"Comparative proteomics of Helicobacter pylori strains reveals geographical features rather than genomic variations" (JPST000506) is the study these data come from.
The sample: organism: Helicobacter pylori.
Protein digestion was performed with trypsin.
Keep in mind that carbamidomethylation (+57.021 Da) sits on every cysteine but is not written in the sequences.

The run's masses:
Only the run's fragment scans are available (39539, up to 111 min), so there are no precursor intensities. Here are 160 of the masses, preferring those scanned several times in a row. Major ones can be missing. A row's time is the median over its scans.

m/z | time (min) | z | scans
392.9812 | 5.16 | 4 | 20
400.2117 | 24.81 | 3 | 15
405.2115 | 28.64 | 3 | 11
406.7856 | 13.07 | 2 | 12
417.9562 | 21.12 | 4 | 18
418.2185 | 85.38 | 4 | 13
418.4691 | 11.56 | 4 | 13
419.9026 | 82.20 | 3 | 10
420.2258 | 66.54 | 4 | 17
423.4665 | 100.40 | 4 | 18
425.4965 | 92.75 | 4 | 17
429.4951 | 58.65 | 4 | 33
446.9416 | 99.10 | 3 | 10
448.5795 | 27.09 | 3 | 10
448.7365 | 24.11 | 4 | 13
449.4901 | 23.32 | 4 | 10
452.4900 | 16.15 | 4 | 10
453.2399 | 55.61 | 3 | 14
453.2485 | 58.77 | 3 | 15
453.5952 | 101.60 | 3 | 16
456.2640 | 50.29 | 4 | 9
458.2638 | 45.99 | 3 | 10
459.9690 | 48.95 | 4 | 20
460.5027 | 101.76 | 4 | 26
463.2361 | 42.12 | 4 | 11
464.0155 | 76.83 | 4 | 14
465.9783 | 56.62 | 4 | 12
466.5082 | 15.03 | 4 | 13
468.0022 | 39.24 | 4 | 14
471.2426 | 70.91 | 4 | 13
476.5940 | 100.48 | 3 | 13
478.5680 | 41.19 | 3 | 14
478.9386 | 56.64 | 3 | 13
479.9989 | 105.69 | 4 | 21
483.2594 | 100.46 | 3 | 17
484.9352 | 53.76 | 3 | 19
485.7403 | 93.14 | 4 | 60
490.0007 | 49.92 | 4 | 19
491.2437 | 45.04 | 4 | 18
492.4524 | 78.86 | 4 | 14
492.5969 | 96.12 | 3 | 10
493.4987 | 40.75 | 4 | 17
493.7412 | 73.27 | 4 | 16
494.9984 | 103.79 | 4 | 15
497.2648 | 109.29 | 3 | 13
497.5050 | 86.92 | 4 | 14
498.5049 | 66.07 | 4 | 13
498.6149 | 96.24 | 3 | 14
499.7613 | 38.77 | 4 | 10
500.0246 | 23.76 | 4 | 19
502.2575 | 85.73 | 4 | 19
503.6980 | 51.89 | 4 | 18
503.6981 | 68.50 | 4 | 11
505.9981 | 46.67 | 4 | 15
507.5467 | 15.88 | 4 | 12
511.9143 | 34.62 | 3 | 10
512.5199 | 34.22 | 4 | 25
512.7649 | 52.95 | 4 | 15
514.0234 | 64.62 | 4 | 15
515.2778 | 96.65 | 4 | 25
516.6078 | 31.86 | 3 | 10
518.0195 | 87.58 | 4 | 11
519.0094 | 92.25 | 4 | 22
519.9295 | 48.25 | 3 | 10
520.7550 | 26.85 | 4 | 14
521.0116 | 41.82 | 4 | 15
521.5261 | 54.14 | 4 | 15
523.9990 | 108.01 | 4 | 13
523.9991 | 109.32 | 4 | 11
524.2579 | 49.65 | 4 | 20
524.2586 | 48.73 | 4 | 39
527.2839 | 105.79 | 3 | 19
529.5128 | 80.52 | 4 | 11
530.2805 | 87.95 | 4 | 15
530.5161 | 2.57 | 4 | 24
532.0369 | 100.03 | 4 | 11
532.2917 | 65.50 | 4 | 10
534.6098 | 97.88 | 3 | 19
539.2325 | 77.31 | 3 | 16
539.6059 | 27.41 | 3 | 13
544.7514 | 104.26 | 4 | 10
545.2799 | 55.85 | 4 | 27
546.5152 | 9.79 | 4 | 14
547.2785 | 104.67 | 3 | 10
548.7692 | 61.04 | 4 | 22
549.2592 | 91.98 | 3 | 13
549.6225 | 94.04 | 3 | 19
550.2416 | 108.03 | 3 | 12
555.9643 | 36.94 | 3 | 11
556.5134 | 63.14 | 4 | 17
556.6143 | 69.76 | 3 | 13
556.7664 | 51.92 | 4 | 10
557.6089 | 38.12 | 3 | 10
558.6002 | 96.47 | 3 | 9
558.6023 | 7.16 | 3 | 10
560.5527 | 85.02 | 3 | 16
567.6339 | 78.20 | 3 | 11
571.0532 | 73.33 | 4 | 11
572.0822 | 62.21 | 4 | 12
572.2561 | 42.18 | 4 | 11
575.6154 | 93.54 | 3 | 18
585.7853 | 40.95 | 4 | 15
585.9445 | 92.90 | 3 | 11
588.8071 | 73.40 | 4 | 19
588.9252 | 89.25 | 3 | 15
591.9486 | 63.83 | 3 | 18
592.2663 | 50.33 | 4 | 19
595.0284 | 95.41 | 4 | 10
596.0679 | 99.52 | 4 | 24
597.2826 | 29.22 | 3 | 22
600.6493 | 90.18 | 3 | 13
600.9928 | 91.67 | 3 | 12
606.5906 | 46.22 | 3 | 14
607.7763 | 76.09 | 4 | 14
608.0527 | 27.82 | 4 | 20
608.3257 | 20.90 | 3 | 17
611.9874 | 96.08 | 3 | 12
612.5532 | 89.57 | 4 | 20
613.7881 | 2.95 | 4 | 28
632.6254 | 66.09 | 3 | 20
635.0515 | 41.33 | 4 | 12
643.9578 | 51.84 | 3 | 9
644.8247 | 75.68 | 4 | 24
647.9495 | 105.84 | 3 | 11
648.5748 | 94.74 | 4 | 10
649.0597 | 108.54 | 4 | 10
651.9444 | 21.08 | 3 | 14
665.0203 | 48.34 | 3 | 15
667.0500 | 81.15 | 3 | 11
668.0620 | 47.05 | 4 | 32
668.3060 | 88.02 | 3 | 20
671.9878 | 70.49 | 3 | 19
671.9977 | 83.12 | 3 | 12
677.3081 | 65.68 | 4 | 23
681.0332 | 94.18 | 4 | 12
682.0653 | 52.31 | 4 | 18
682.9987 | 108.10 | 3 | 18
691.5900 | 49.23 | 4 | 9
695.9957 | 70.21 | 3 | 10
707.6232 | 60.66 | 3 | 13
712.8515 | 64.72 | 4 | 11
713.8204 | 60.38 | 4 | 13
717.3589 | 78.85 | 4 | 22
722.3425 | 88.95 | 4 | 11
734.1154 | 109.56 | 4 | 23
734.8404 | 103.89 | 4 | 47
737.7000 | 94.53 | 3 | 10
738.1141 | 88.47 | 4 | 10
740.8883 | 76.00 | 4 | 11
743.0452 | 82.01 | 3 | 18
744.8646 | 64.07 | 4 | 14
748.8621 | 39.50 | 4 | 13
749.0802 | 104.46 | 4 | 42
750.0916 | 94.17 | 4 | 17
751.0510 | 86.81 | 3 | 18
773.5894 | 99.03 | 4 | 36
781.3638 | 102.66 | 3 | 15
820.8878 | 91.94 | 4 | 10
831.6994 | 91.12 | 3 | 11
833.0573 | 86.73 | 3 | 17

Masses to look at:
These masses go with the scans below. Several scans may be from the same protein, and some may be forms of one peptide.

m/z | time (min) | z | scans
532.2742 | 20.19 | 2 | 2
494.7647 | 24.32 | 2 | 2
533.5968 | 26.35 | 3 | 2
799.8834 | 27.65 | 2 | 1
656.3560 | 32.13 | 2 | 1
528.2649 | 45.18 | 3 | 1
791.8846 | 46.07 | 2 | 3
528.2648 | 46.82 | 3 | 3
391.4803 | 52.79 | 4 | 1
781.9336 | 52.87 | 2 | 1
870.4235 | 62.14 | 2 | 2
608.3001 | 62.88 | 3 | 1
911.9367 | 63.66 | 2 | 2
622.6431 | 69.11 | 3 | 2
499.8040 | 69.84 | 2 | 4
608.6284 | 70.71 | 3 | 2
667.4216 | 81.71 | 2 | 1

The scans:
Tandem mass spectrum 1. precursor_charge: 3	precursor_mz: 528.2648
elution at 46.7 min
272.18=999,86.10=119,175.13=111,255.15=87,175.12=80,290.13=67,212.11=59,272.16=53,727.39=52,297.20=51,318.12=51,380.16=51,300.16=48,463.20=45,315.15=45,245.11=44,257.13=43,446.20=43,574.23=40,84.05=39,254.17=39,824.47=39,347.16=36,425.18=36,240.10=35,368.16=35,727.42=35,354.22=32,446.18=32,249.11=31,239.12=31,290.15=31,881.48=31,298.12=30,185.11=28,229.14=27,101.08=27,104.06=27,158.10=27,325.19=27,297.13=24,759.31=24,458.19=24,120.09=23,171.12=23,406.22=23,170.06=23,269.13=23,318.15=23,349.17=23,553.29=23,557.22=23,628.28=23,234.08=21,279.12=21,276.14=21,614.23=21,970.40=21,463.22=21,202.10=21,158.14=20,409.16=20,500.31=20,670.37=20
Labelled peaks: 175.12 y_1 +R, 272.18 y_2 +P, 670.37 y_6, 727.42 y_7 +G, 824.47 y_8 +P, 881.48 y_9 +G, 318.12 b_2 +MW, 446.18 b_3 +Q, 574.23 b_4 +Q, 759.31 b_6 +QG, 970.40 b_9 +PGG, 158.10 y_1-NH3, 255.15 y_2-NH3, 557.22 b_4-NH3, 290.13 a_2, 315.15 int(WQ), 553.29 int(PGGIID)
Sequences that fit:
  MWQQQGPGGIIDPR: firm
From: Outer membrane beta-barrel protein HofC (hofC, A0A0T6M6C4)

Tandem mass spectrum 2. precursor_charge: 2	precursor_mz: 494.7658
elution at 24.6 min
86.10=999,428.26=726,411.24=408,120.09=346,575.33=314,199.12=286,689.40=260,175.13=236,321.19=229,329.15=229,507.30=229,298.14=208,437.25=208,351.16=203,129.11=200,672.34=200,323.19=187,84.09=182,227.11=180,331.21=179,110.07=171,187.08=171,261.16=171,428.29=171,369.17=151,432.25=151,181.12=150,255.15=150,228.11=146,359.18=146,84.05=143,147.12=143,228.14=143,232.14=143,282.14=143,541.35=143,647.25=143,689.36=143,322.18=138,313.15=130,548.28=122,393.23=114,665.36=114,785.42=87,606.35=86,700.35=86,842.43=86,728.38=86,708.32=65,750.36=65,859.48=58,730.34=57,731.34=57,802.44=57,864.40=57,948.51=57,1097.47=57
Labelled peaks: 232.14 y_2 +GR, 331.21 y_3 +V, 428.26 y_4 +P, 575.33 y_5 +F, 689.36 y_6 +N, 802.44 y_7 +L, 859.48 y_8 +G, 411.24 y_4-NH3, 672.34 y_6-NH3, 785.42 y_7-NH3, 393.23 y_7-NH3++, 842.43 y_8-NH3, 282.14 b_3-H2O, 359.18 int(NFP)
Sequences that fit:
  EGLNFPVGR: firm
From: Flagellum-specific ATP synthase (fliI, O07025)

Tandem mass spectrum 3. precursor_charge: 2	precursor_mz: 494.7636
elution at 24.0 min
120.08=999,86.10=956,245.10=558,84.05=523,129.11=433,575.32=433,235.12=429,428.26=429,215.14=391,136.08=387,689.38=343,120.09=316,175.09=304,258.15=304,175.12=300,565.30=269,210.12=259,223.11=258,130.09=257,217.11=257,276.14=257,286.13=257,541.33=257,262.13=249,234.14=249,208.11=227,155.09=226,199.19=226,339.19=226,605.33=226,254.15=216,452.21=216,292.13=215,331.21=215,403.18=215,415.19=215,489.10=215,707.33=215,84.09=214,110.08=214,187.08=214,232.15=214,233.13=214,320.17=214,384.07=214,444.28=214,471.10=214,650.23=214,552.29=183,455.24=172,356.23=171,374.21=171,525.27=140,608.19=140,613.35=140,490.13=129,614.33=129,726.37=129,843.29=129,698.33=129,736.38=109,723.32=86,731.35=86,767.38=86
Same precursor as scan 2. The peaks in common include scan 2's y_2, y_3, y_4 and y_5.
Labelled peaks: 175.12 y_1 +R, 232.15 y_2 +G, 331.21 y_3 +V, 428.26 y_4 +P, 575.32 y_5 +F, 689.38 y_6 +N, 187.08 b_2 +EG, 120.08 F immonium
Sequences that fit:
  EGLNFPVGR: firm
From: Flagellum-specific ATP synthase (fliI, O07025)

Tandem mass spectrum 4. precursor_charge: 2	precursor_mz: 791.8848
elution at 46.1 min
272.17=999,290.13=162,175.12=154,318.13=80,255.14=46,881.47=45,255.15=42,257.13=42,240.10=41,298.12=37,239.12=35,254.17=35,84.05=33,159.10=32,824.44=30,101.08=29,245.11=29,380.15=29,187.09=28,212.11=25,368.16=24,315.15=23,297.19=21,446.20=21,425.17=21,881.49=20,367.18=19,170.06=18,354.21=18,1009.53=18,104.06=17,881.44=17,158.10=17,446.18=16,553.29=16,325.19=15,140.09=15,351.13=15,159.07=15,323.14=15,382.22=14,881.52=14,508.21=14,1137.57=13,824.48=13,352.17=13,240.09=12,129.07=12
Same neutral mass as scan 1, in a different charge state. The peaks in common include scan 1's b_2, b_3, y_1, y_2, y_8 and y_9.
Labelled peaks: 175.12 y_1 +R, 272.17 y_2 +P, 824.48 y_8, 881.49 y_9 +G, 1009.53 y_10 +Q, 1137.57 y_11 +Q, 318.13 b_2 +MW, 446.18 b_3 +Q, 158.10 y_1-NH3, 254.17 y_2-H2O, 255.14 y_2-NH3, 104.06 a_1, 290.13 a_2, 212.11 int(GPG), 257.13 int(QQ), 315.15 int(WQ), 325.19 int(PGGI)
Sequences that fit:
  MWQQQGPGGIIDPR: firm
From: Outer membrane beta-barrel protein HofC (hofC, A0A0T6M6C4)

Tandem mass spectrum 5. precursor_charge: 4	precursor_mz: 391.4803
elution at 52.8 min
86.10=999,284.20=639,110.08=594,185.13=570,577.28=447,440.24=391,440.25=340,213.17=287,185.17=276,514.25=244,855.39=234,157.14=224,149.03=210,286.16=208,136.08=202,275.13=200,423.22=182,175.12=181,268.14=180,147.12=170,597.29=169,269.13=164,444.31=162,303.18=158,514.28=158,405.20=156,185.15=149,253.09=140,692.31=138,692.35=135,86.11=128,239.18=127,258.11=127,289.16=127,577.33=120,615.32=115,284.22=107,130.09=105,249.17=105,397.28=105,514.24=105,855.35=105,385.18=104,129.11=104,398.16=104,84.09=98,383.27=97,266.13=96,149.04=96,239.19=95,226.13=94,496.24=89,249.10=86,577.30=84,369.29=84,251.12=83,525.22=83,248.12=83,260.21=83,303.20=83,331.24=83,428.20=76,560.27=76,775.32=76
Labelled peaks: 175.12 y_1 +R, 303.18 y_2 +Q, 440.24 y_3 +H, 577.30 y_4 +H, 289.16 y_4++, 692.31 y_5 +D, 855.39 y_6 +Y, 428.20 y_6++, 185.13 b_2 +IA, 284.20 b_3 +V, 397.28 b_4 +L, 286.16 y_2-NH3, 423.22 y_3-NH3, 560.27 y_4-NH3, 157.14 a_2, 369.29 a_4, 383.27 int(AVLV)
Sequences that fit:
  IAVLVVIYDHHQR: firm
From: Putative nickel-responsive regulator (BIZ48_04445, A0A0L6D1J6) (or a close relative)

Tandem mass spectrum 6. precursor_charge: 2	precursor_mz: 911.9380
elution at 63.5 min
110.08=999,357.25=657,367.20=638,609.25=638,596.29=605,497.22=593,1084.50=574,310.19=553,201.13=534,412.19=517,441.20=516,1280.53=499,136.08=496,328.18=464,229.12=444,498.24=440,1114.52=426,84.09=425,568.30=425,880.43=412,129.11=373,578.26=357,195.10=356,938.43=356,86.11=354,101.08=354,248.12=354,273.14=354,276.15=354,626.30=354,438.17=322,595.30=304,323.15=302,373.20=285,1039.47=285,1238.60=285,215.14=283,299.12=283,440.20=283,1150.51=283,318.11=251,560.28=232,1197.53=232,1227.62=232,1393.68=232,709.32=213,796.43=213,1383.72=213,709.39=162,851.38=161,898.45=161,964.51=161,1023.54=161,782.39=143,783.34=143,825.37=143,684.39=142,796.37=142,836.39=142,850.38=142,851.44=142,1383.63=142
Labelled peaks: 310.19 y_2 +YK, 367.20 y_3 +G, 498.24 y_4 +M, 626.30 y_5 +Q, 796.37 y_7 +GI, 1114.52 y_10 +NGF, 1227.62 y_11 +I, 1383.72 y_13 +GV, 440.20 b_4, 497.22 b_5 +G, 596.29 b_6 +V, 709.39 b_7 +I, 412.19 b_8++ +N, 880.43 b_9 +G, 1084.50 b_11 +FG, 129.11 y_1-H2O, 609.25 y_5-NH3, 578.26 b_6-H2O, 323.15 int(QHG)
Sequences that fit:
  SSQHGVINGFGIQMGYK: firm
From: Hop family outer membrane protein HopG (hopG, A0AAE7AN09)

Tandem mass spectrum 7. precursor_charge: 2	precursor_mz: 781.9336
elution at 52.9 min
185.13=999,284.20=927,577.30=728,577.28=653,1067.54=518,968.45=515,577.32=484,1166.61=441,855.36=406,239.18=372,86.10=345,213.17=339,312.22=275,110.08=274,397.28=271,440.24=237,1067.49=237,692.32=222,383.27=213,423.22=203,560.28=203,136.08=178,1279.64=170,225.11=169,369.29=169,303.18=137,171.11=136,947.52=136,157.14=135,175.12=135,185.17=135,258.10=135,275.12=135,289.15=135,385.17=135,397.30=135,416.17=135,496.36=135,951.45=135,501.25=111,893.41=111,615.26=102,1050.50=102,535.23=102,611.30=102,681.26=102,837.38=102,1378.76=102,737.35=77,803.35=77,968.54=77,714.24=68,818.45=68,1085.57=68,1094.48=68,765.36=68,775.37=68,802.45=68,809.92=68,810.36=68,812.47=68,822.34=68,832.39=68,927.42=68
Same neutral mass as scan 5, in a different charge state and at about the same time. The peaks in common include that scan's b_2, b_3, b_4, y_1, y_2, y_3, y_4 and y_5.
Labelled peaks: 175.12 y_1 +R, 303.18 y_2 +Q, 440.24 y_3 +H, 577.30 y_4 +H, 692.32 y_5 +D, 855.36 y_6 +Y, 968.45 y_7 +I, 1067.54 y_8 +V, 1166.61 y_9 +V, 1279.64 y_10 +L, 1378.76 y_11 +V, 185.13 b_2 +IA, 284.20 b_3 +V, 397.28 b_4 +L, 496.36 b_5 +V, 423.22 y_3-NH3, 560.28 y_4-NH3, 837.38 y_6-H2O, 951.45 y_7-NH3, 1050.50 y_8-NH3, 968.54 b_9-H2O, 157.14 a_2, 369.29 a_4, 171.11 int(AV), 275.12 int(HH), 312.22 int(VLV)
Sequences that fit:
  IAVLVVIYDHHQR: firm
From: Putative nickel-responsive regulator (BIZ48_04445, A0A0L6D1J6) (or a close relative)

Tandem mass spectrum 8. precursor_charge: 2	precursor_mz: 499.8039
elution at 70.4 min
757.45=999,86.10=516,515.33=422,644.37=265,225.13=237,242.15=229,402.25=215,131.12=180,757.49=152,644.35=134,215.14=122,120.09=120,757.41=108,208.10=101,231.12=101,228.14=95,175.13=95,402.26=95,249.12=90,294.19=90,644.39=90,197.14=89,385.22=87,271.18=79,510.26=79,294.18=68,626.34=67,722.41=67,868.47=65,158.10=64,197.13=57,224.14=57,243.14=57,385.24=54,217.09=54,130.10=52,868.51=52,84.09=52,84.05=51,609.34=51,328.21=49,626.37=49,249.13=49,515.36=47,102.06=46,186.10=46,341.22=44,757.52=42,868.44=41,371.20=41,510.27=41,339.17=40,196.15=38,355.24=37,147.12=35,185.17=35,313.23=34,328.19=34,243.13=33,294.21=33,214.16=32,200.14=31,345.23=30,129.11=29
Labelled peaks: 175.13 y_1 +R, 345.23 y_3 +GL, 402.25 y_4 +G, 515.33 y_5 +I, 644.37 y_6 +E, 757.45 y_7 +L, 242.15 b_2 +LQ, 355.24 b_3 +L, 271.18 y_2-NH3, 328.19 y_3-NH3, 385.22 y_4-NH3, 626.37 y_6-H2O, 868.47 y_8-NH3, 224.14 b_2-H2O, 225.13 b_2-NH3, 214.16 a_2, 215.14 int(LE-CO), 228.14 int(IGG), 243.14 int(LE), 341.22 int(IGGL), 371.20 int(QLE), 129.11 R immonium
Sequences that fit:
  LQLEIGGLR: firm
From: Putative nickel-responsive regulator (BIZ48_04445, A0A0L6D1J6) (or a close relative)

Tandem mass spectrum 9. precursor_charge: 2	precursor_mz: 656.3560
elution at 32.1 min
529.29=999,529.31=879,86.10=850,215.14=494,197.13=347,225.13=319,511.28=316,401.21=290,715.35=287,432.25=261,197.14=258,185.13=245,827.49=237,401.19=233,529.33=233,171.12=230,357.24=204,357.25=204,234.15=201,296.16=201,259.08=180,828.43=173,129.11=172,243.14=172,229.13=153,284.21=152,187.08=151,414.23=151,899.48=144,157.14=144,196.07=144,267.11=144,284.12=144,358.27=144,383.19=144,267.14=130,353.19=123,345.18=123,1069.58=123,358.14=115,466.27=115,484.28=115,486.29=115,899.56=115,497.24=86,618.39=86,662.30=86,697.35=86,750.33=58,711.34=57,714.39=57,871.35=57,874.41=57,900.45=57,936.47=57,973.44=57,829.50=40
Labelled peaks: 234.15 y_2 +SK, 432.25 y_4 +PT, 529.29 y_5 +P, 715.35 y_7 +GE, 828.43 y_8 +L, 899.48 y_9 +A, 1069.58 y_11 +GL, 243.14 b_2 +EI, 484.28 b_5 +GLA, 414.23 y_4-H2O, 511.28 y_5-H2O, 697.35 y_7-H2O, 466.27 b_5-H2O, 215.14 a_2, 284.12 int(GEP), 296.16 int(PPT), 383.19 int(PPTS)
Sequences that fit:
  EIGLALGEPPTSK: firm
From: Flagellum-specific ATP synthase (fliI, O07025)

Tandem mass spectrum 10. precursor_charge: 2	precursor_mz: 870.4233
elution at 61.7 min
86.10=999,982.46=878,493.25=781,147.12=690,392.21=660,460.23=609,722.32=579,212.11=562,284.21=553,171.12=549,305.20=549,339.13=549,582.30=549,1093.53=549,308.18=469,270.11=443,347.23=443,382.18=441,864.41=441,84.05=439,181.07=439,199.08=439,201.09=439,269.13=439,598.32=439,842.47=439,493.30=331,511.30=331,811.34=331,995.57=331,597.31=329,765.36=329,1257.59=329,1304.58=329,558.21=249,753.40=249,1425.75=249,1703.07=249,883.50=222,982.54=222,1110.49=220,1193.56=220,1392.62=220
Labelled peaks: 392.21 y_4, 493.25 y_5 +T, 722.32 y_7 +ND, 982.46 y_9 +LF, 1193.56 y_11-CH4SO
Sequences that fit:
  GLLAQM(ox)QLFNDTSSAK: good
From: Hop family outer membrane protein HopG (hopG, A0AAE7AN09)

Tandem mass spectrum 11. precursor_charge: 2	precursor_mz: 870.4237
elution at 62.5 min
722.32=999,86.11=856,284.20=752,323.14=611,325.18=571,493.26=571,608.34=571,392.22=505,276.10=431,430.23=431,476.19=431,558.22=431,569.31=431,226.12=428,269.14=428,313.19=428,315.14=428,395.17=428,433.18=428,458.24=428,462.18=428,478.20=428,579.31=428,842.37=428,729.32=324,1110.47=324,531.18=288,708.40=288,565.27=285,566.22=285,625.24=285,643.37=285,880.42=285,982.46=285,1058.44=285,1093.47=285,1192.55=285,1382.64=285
Same precursor as scan 10. The peaks in common include that scan's y_5, y_7 and y_9.
Labelled peaks: 392.22 y_4, 493.26 y_5 +T, 722.32 y_7 +ND, 982.46 y_9 +LF, 284.20 b_3 +GLL, 1093.47 y_10-NH3
Sequences that fit:
  GLLAQM(ox)QLFNDTSSAK: good
From: Hop family outer membrane protein HopG (hopG, A0AAE7AN09)

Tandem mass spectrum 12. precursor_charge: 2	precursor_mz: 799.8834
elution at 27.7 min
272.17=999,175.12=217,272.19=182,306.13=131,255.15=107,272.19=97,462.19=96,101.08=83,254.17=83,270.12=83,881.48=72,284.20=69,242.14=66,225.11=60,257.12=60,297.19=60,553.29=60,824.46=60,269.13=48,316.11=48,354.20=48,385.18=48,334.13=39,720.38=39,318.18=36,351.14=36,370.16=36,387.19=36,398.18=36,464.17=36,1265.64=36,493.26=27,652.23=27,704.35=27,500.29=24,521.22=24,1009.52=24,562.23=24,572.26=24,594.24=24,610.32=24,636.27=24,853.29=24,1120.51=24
Compared with scan 1, the neutral mass is about 15.98 Da heavier. Shared peaks include that scan's y_1, y_2, y_8 and y_9.
Labelled peaks: 175.12 y_1 +R, 272.17 y_2 +P, 387.19 y_3 +D, 500.29 y_4 +I, 824.46 y_8, 881.48 y_9 +G, 1009.52 y_10 +Q, 1265.64 y_12 +QQ, 334.13 b_2 +M(ox)W, 462.19 b_3 +Q, 255.15 y_2-NH3, 370.16 y_3-NH3, 270.12 b_2-CH4SO, 316.11 b_2-H2O, 398.18 b_3-CH4SO, 306.13 a_2, 257.12 int(QQ), 269.13 int(GPGG), 284.20 int(GII), 385.18 int(QQQ)
Sequences that fit:
  M(ox)WQQQGPGGIIDPR: firm
From: Outer membrane beta-barrel protein HofC (hofC, A0A0T6M6C4)

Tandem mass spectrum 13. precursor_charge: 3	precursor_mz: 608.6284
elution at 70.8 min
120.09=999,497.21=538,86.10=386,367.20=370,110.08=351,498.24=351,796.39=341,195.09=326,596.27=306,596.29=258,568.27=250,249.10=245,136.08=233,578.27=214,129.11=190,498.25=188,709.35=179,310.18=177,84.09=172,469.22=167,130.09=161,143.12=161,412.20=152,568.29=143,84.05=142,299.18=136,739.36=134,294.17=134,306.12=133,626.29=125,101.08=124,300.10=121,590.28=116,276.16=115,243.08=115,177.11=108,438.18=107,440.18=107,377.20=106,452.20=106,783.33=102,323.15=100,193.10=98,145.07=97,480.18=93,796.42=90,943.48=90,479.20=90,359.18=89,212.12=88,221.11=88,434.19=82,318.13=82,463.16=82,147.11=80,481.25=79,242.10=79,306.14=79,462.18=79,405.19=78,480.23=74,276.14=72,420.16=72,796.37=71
Against scan 6, this peptide measures about 1.00 Da heavier. Recurring here: that scan's b_5, b_6, y_2, y_3, y_4 and y_5.
Labelled peaks: 147.11 y_1 +K, 310.18 y_2 +Y, 367.20 y_3 +G, 498.24 y_4 +M, 626.29 y_5 +Q, 739.36 y_6 +I, 796.42 y_7 +G, 943.48 y_8 +F, 440.18 b_4, 497.21 b_5 +G, 249.10 b_5++, 596.29 b_6 +V, 709.35 b_7 +I, 480.23 y_4-H2O, 479.20 b_5-H2O, 480.18 b_5-NH3, 578.27 b_6-H2O, 412.20 a_4, 469.22 a_5, 568.29 a_6, 323.15 int(QHG)
Sequences that fit:
  SSQHGVIN(deam)GFGIQMGYK: fair
  SSQHGVINGFGIQMGYK as its M+1 isotope: speculative
From: Hop family outer membrane protein HopG (hopG, A0AAE7AN09)

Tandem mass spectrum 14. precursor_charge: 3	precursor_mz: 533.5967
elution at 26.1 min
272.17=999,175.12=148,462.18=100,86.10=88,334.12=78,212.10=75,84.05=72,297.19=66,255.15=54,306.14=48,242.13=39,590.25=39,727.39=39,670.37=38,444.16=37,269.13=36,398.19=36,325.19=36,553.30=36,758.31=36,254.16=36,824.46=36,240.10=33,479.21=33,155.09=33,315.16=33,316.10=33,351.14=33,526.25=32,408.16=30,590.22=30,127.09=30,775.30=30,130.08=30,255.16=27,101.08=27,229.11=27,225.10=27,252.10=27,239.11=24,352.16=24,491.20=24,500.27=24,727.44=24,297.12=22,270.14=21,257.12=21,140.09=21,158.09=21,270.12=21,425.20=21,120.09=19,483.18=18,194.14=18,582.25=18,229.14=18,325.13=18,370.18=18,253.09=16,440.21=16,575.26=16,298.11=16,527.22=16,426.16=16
Same neutral mass as scan 12, in a different charge state, but 2 min earlier. Recurring here: scan 12's b_3, y_1, y_2 and y_8.
Labelled peaks: 175.12 y_1 +R, 272.17 y_2 +P, 500.27 y_4 +ID, 670.37 y_6 +GI, 727.39 y_7 +G, 824.46 y_8 +P, 334.12 b_2 +M(ox)W, 462.18 b_3 +Q, 590.25 b_4 +Q, 775.30 b_6 +QG, 158.09 y_1-NH3, 254.16 y_2-H2O, 255.15 y_2-NH3, 370.18 y_3-NH3, 242.13 y_4-NH3++, 270.12 b_2-CH4SO, 316.10 b_2-H2O, 444.16 b_3-H2O, 526.25 b_4-CH4SO, 758.31 b_6-NH3, 306.14 a_2, 212.10 int(GPG), 257.12 int(QQ), 269.13 int(GPGG), 553.30 int(PGGIID)
Sequences that fit:
  M(ox)WQQQGPGGIIDPR: firm
From: Outer membrane beta-barrel protein HofC (hofC, A0A0T6M6C4)

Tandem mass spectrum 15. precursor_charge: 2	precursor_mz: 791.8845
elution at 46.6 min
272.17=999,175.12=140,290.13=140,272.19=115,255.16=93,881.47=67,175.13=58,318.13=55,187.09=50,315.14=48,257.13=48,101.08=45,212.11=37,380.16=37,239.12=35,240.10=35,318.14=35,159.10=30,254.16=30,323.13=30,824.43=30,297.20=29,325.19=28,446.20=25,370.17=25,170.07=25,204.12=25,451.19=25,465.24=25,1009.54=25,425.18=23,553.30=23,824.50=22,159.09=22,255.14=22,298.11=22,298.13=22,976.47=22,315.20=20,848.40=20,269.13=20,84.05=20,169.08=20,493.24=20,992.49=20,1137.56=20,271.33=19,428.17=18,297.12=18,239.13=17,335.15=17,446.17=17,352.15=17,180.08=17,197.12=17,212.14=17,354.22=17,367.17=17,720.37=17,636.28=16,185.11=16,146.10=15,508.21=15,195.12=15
Same precursor as scan 4. The peaks in common include scan 4's b_2, b_3, y_1, y_2, y_9, y_10 and y_11.
Labelled peaks: 175.12 y_1 +R, 272.17 y_2 +P, 824.43 y_8, 881.47 y_9 +G, 1009.54 y_10 +Q, 1137.56 y_11 +Q, 318.13 b_2 +MW, 446.17 b_3 +Q, 255.14 y_2-NH3, 370.17 y_3-NH3, 992.49 y_10-NH3, 428.17 b_3-H2O, 290.13 a_2, 269.13 int(GPGG), 315.14 int(WQ), 553.30 int(PGGIID), 159.09 W immonium
Sequences that fit:
  MWQQQGPGGIIDPR: firm
From: Outer membrane beta-barrel protein HofC (hofC, A0A0T6M6C4)

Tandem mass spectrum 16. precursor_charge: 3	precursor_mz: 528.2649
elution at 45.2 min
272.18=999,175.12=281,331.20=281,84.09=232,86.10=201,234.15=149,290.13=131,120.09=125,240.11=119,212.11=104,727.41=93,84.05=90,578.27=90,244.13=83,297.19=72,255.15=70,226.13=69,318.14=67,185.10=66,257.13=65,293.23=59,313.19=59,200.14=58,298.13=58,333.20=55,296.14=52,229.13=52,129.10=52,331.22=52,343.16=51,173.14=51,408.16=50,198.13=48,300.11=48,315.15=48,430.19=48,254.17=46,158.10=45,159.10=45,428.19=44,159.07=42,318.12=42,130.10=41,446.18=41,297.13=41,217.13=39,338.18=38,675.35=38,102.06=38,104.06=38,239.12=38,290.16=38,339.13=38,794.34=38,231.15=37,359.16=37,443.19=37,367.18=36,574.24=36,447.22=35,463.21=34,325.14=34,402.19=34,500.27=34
The same precursor as scan 1, but 2 min earlier. Shared peaks include that scan's b_2, b_3, b_4, y_1, y_2 and y_7.
Labelled peaks: 175.12 y_1 +R, 272.18 y_2 +P, 500.27 y_4 +ID, 727.41 y_7 +GGI, 318.12 b_2 +MW, 446.18 b_3 +Q, 574.24 b_4 +Q, 255.15 y_2-NH3, 185.10 y_3-H2O++, 300.11 b_2-H2O, 428.19 b_3-H2O, 290.13 a_2, 104.06 M immonium
Sequences that fit:
  MWQQQGPGGIIDPR: firm
From: Outer membrane beta-barrel protein HofC (hofC, A0A0T6M6C4)

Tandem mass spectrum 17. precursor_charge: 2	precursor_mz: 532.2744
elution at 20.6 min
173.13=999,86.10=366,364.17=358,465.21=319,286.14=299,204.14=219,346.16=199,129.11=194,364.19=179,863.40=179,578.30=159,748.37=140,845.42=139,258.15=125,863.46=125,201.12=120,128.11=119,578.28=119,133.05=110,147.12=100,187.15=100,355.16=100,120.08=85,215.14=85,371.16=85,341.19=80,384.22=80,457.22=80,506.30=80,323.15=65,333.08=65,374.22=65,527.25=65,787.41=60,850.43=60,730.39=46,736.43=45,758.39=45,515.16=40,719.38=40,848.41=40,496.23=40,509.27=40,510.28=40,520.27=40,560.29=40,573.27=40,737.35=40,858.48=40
Labelled peaks: 204.14 y_2 +GK, 364.17 y_3 +C, 465.21 y_4 +T, 578.30 y_5 +L, 863.46 y_8 +DGL, 201.12 b_2 +SI, 346.16 y_3-H2O, 560.29 y_5-H2O, 730.39 y_7-H2O, 845.42 y_8-H2O, 355.16 b_4-H2O, 173.13 a_2, 215.14 int(LT), 286.14 int(IDG)
Sequences that fit:
  SIDGLLTCGK: firm
From: Flagellum-specific ATP synthase (fliI, O07025)

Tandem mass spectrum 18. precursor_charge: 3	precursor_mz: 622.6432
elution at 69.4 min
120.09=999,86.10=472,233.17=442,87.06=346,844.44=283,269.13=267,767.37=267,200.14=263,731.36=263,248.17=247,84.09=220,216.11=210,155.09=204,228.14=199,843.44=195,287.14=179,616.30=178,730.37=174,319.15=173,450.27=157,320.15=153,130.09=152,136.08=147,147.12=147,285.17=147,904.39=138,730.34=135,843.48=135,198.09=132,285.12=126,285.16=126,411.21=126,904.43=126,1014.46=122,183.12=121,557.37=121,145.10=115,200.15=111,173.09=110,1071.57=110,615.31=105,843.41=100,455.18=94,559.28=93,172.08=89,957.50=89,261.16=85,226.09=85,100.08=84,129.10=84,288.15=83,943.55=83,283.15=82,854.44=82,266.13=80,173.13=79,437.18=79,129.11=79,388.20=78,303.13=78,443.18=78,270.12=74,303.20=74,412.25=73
Labelled peaks: 147.12 y_1 +K, 303.20 y_3 +GV, 450.27 y_4 +F, 767.37 y_7 +GME, 904.43 y_8 +H, 261.16 b_2 +FL, 129.10 y_1-H2O, 130.09 y_1-NH3, 1014.46 y_9-H2O, 616.30 b_6-H2O, 233.17 a_2
Sequences that fit:
  FLSASQSIQHGMEFGVK: good
From: Hop family outer membrane protein HopG (hopG, A0AAE7AN09)

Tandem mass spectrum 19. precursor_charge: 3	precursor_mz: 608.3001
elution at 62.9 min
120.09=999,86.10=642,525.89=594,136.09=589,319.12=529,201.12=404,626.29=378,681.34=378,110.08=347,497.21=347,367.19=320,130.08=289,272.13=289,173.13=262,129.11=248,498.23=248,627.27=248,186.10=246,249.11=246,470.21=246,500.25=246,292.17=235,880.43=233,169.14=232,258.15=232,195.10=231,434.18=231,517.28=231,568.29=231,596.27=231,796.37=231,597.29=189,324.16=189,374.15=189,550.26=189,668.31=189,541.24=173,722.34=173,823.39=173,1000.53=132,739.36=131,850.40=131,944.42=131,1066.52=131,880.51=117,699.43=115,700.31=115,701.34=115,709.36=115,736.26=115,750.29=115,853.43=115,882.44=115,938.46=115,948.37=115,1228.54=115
The same neutral mass as scan 6, at another charge. Shared peaks include that scan's b_5, b_9, y_3, y_4, y_5 and y_7.
Labelled peaks: 367.19 y_3 +GYK, 498.23 y_4 +M, 626.29 y_5 +Q, 739.36 y_6 +I, 796.37 y_7 +G, 1000.53 y_9 +GF, 497.21 b_5, 249.11 b_5++, 596.27 b_6 +V, 709.36 b_7 +I, 823.39 b_8 +N, 880.43 b_9 +G, 722.34 y_6-NH3, 1066.52 b_11-H2O
Sequences that fit:
  SSQHGVINGFGIQMGYK: firm
From: Hop family outer membrane protein HopG (hopG, A0AAE7AN09)

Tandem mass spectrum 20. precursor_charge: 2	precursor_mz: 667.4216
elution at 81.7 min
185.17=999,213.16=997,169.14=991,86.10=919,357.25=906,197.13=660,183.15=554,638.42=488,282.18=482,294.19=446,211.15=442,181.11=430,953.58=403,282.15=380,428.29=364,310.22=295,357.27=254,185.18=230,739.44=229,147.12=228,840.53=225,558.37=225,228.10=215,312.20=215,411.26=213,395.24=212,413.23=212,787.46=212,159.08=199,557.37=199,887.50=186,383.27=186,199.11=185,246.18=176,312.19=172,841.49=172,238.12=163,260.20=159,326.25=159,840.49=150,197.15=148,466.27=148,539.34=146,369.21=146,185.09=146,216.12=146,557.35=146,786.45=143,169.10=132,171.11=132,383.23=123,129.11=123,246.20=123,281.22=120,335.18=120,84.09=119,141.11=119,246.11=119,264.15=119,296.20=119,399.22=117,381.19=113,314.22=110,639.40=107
Labelled peaks: 260.20 y_2 +LK, 357.25 y_3 +P, 428.29 y_4 +A, 638.42 y_6 +PI, 840.53 y_8 +TT, 953.58 y_9 +I, 282.18 b_3 +LAP, 411.26 y_4-NH3
Sequences that fit:
  LAPVITTPIAPLK: firm
From: Flagellum-specific ATP synthase (fliI, O07025)

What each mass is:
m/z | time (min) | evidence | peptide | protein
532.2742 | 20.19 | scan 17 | SIDGLLTCGK | fliI
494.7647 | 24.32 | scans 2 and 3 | EGLNFPVGR | fliI
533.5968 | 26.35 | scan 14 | M(ox)WQQQGPGGIIDPR | hofC
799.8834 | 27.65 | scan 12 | M(ox)WQQQGPGGIIDPR | hofC
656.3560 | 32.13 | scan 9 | EIGLALGEPPTSK | fliI
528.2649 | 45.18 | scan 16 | MWQQQGPGGIIDPR | hofC
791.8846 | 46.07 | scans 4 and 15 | MWQQQGPGGIIDPR | hofC
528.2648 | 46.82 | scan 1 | MWQQQGPGGIIDPR | hofC
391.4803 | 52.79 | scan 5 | IAVLVVIYDHHQR | Putative nickel-responsive regulator (A0A0L6D1J6) (or a close relative)
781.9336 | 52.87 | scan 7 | IAVLVVIYDHHQR | Putative nickel-responsive regulator (A0A0L6D1J6) (or a close relative)
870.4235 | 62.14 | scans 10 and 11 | GLLAQM(ox)QLFNDTSSAK | hopG
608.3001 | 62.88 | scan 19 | SSQHGVINGFGIQMGYK | hopG
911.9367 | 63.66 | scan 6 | SSQHGVINGFGIQMGYK | hopG
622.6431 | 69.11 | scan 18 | FLSASQSIQHGMEFGVK | hopG
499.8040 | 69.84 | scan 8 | LQLEIGGLR | Putative nickel-responsive regulator (A0A0L6D1J6) (or a close relative)
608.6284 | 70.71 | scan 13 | SSQHGVIN(deam)GFGIQMGYK (uncertain) | hopG
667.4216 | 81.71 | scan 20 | LAPVITTPIAPLK | fliI

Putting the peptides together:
- Scans 2, 3, 9, 17 and 20: 4 peptides of Flagellum-specific ATP synthase (fliI, O07025). These scans cover residues 88-96, 121-133, 147-156 and 264-276 of its 434 residues.
- Scans 5, 7 and 8: 2 peptides of Putative nickel-responsive regulator (BIZ48_04445, A0A0L6D1J6). These scans cover residues 65-77 and 123-131 of its 148 residues. Each could also come from a close relative.
- Scans 6, 10, 11, 13, 18 and 19: 3 peptides of Hop family outer membrane protein HopG (hopG, A0AAE7AN09). These scans cover residues 220-235, 294-310 and 424-440 of its 472 residues.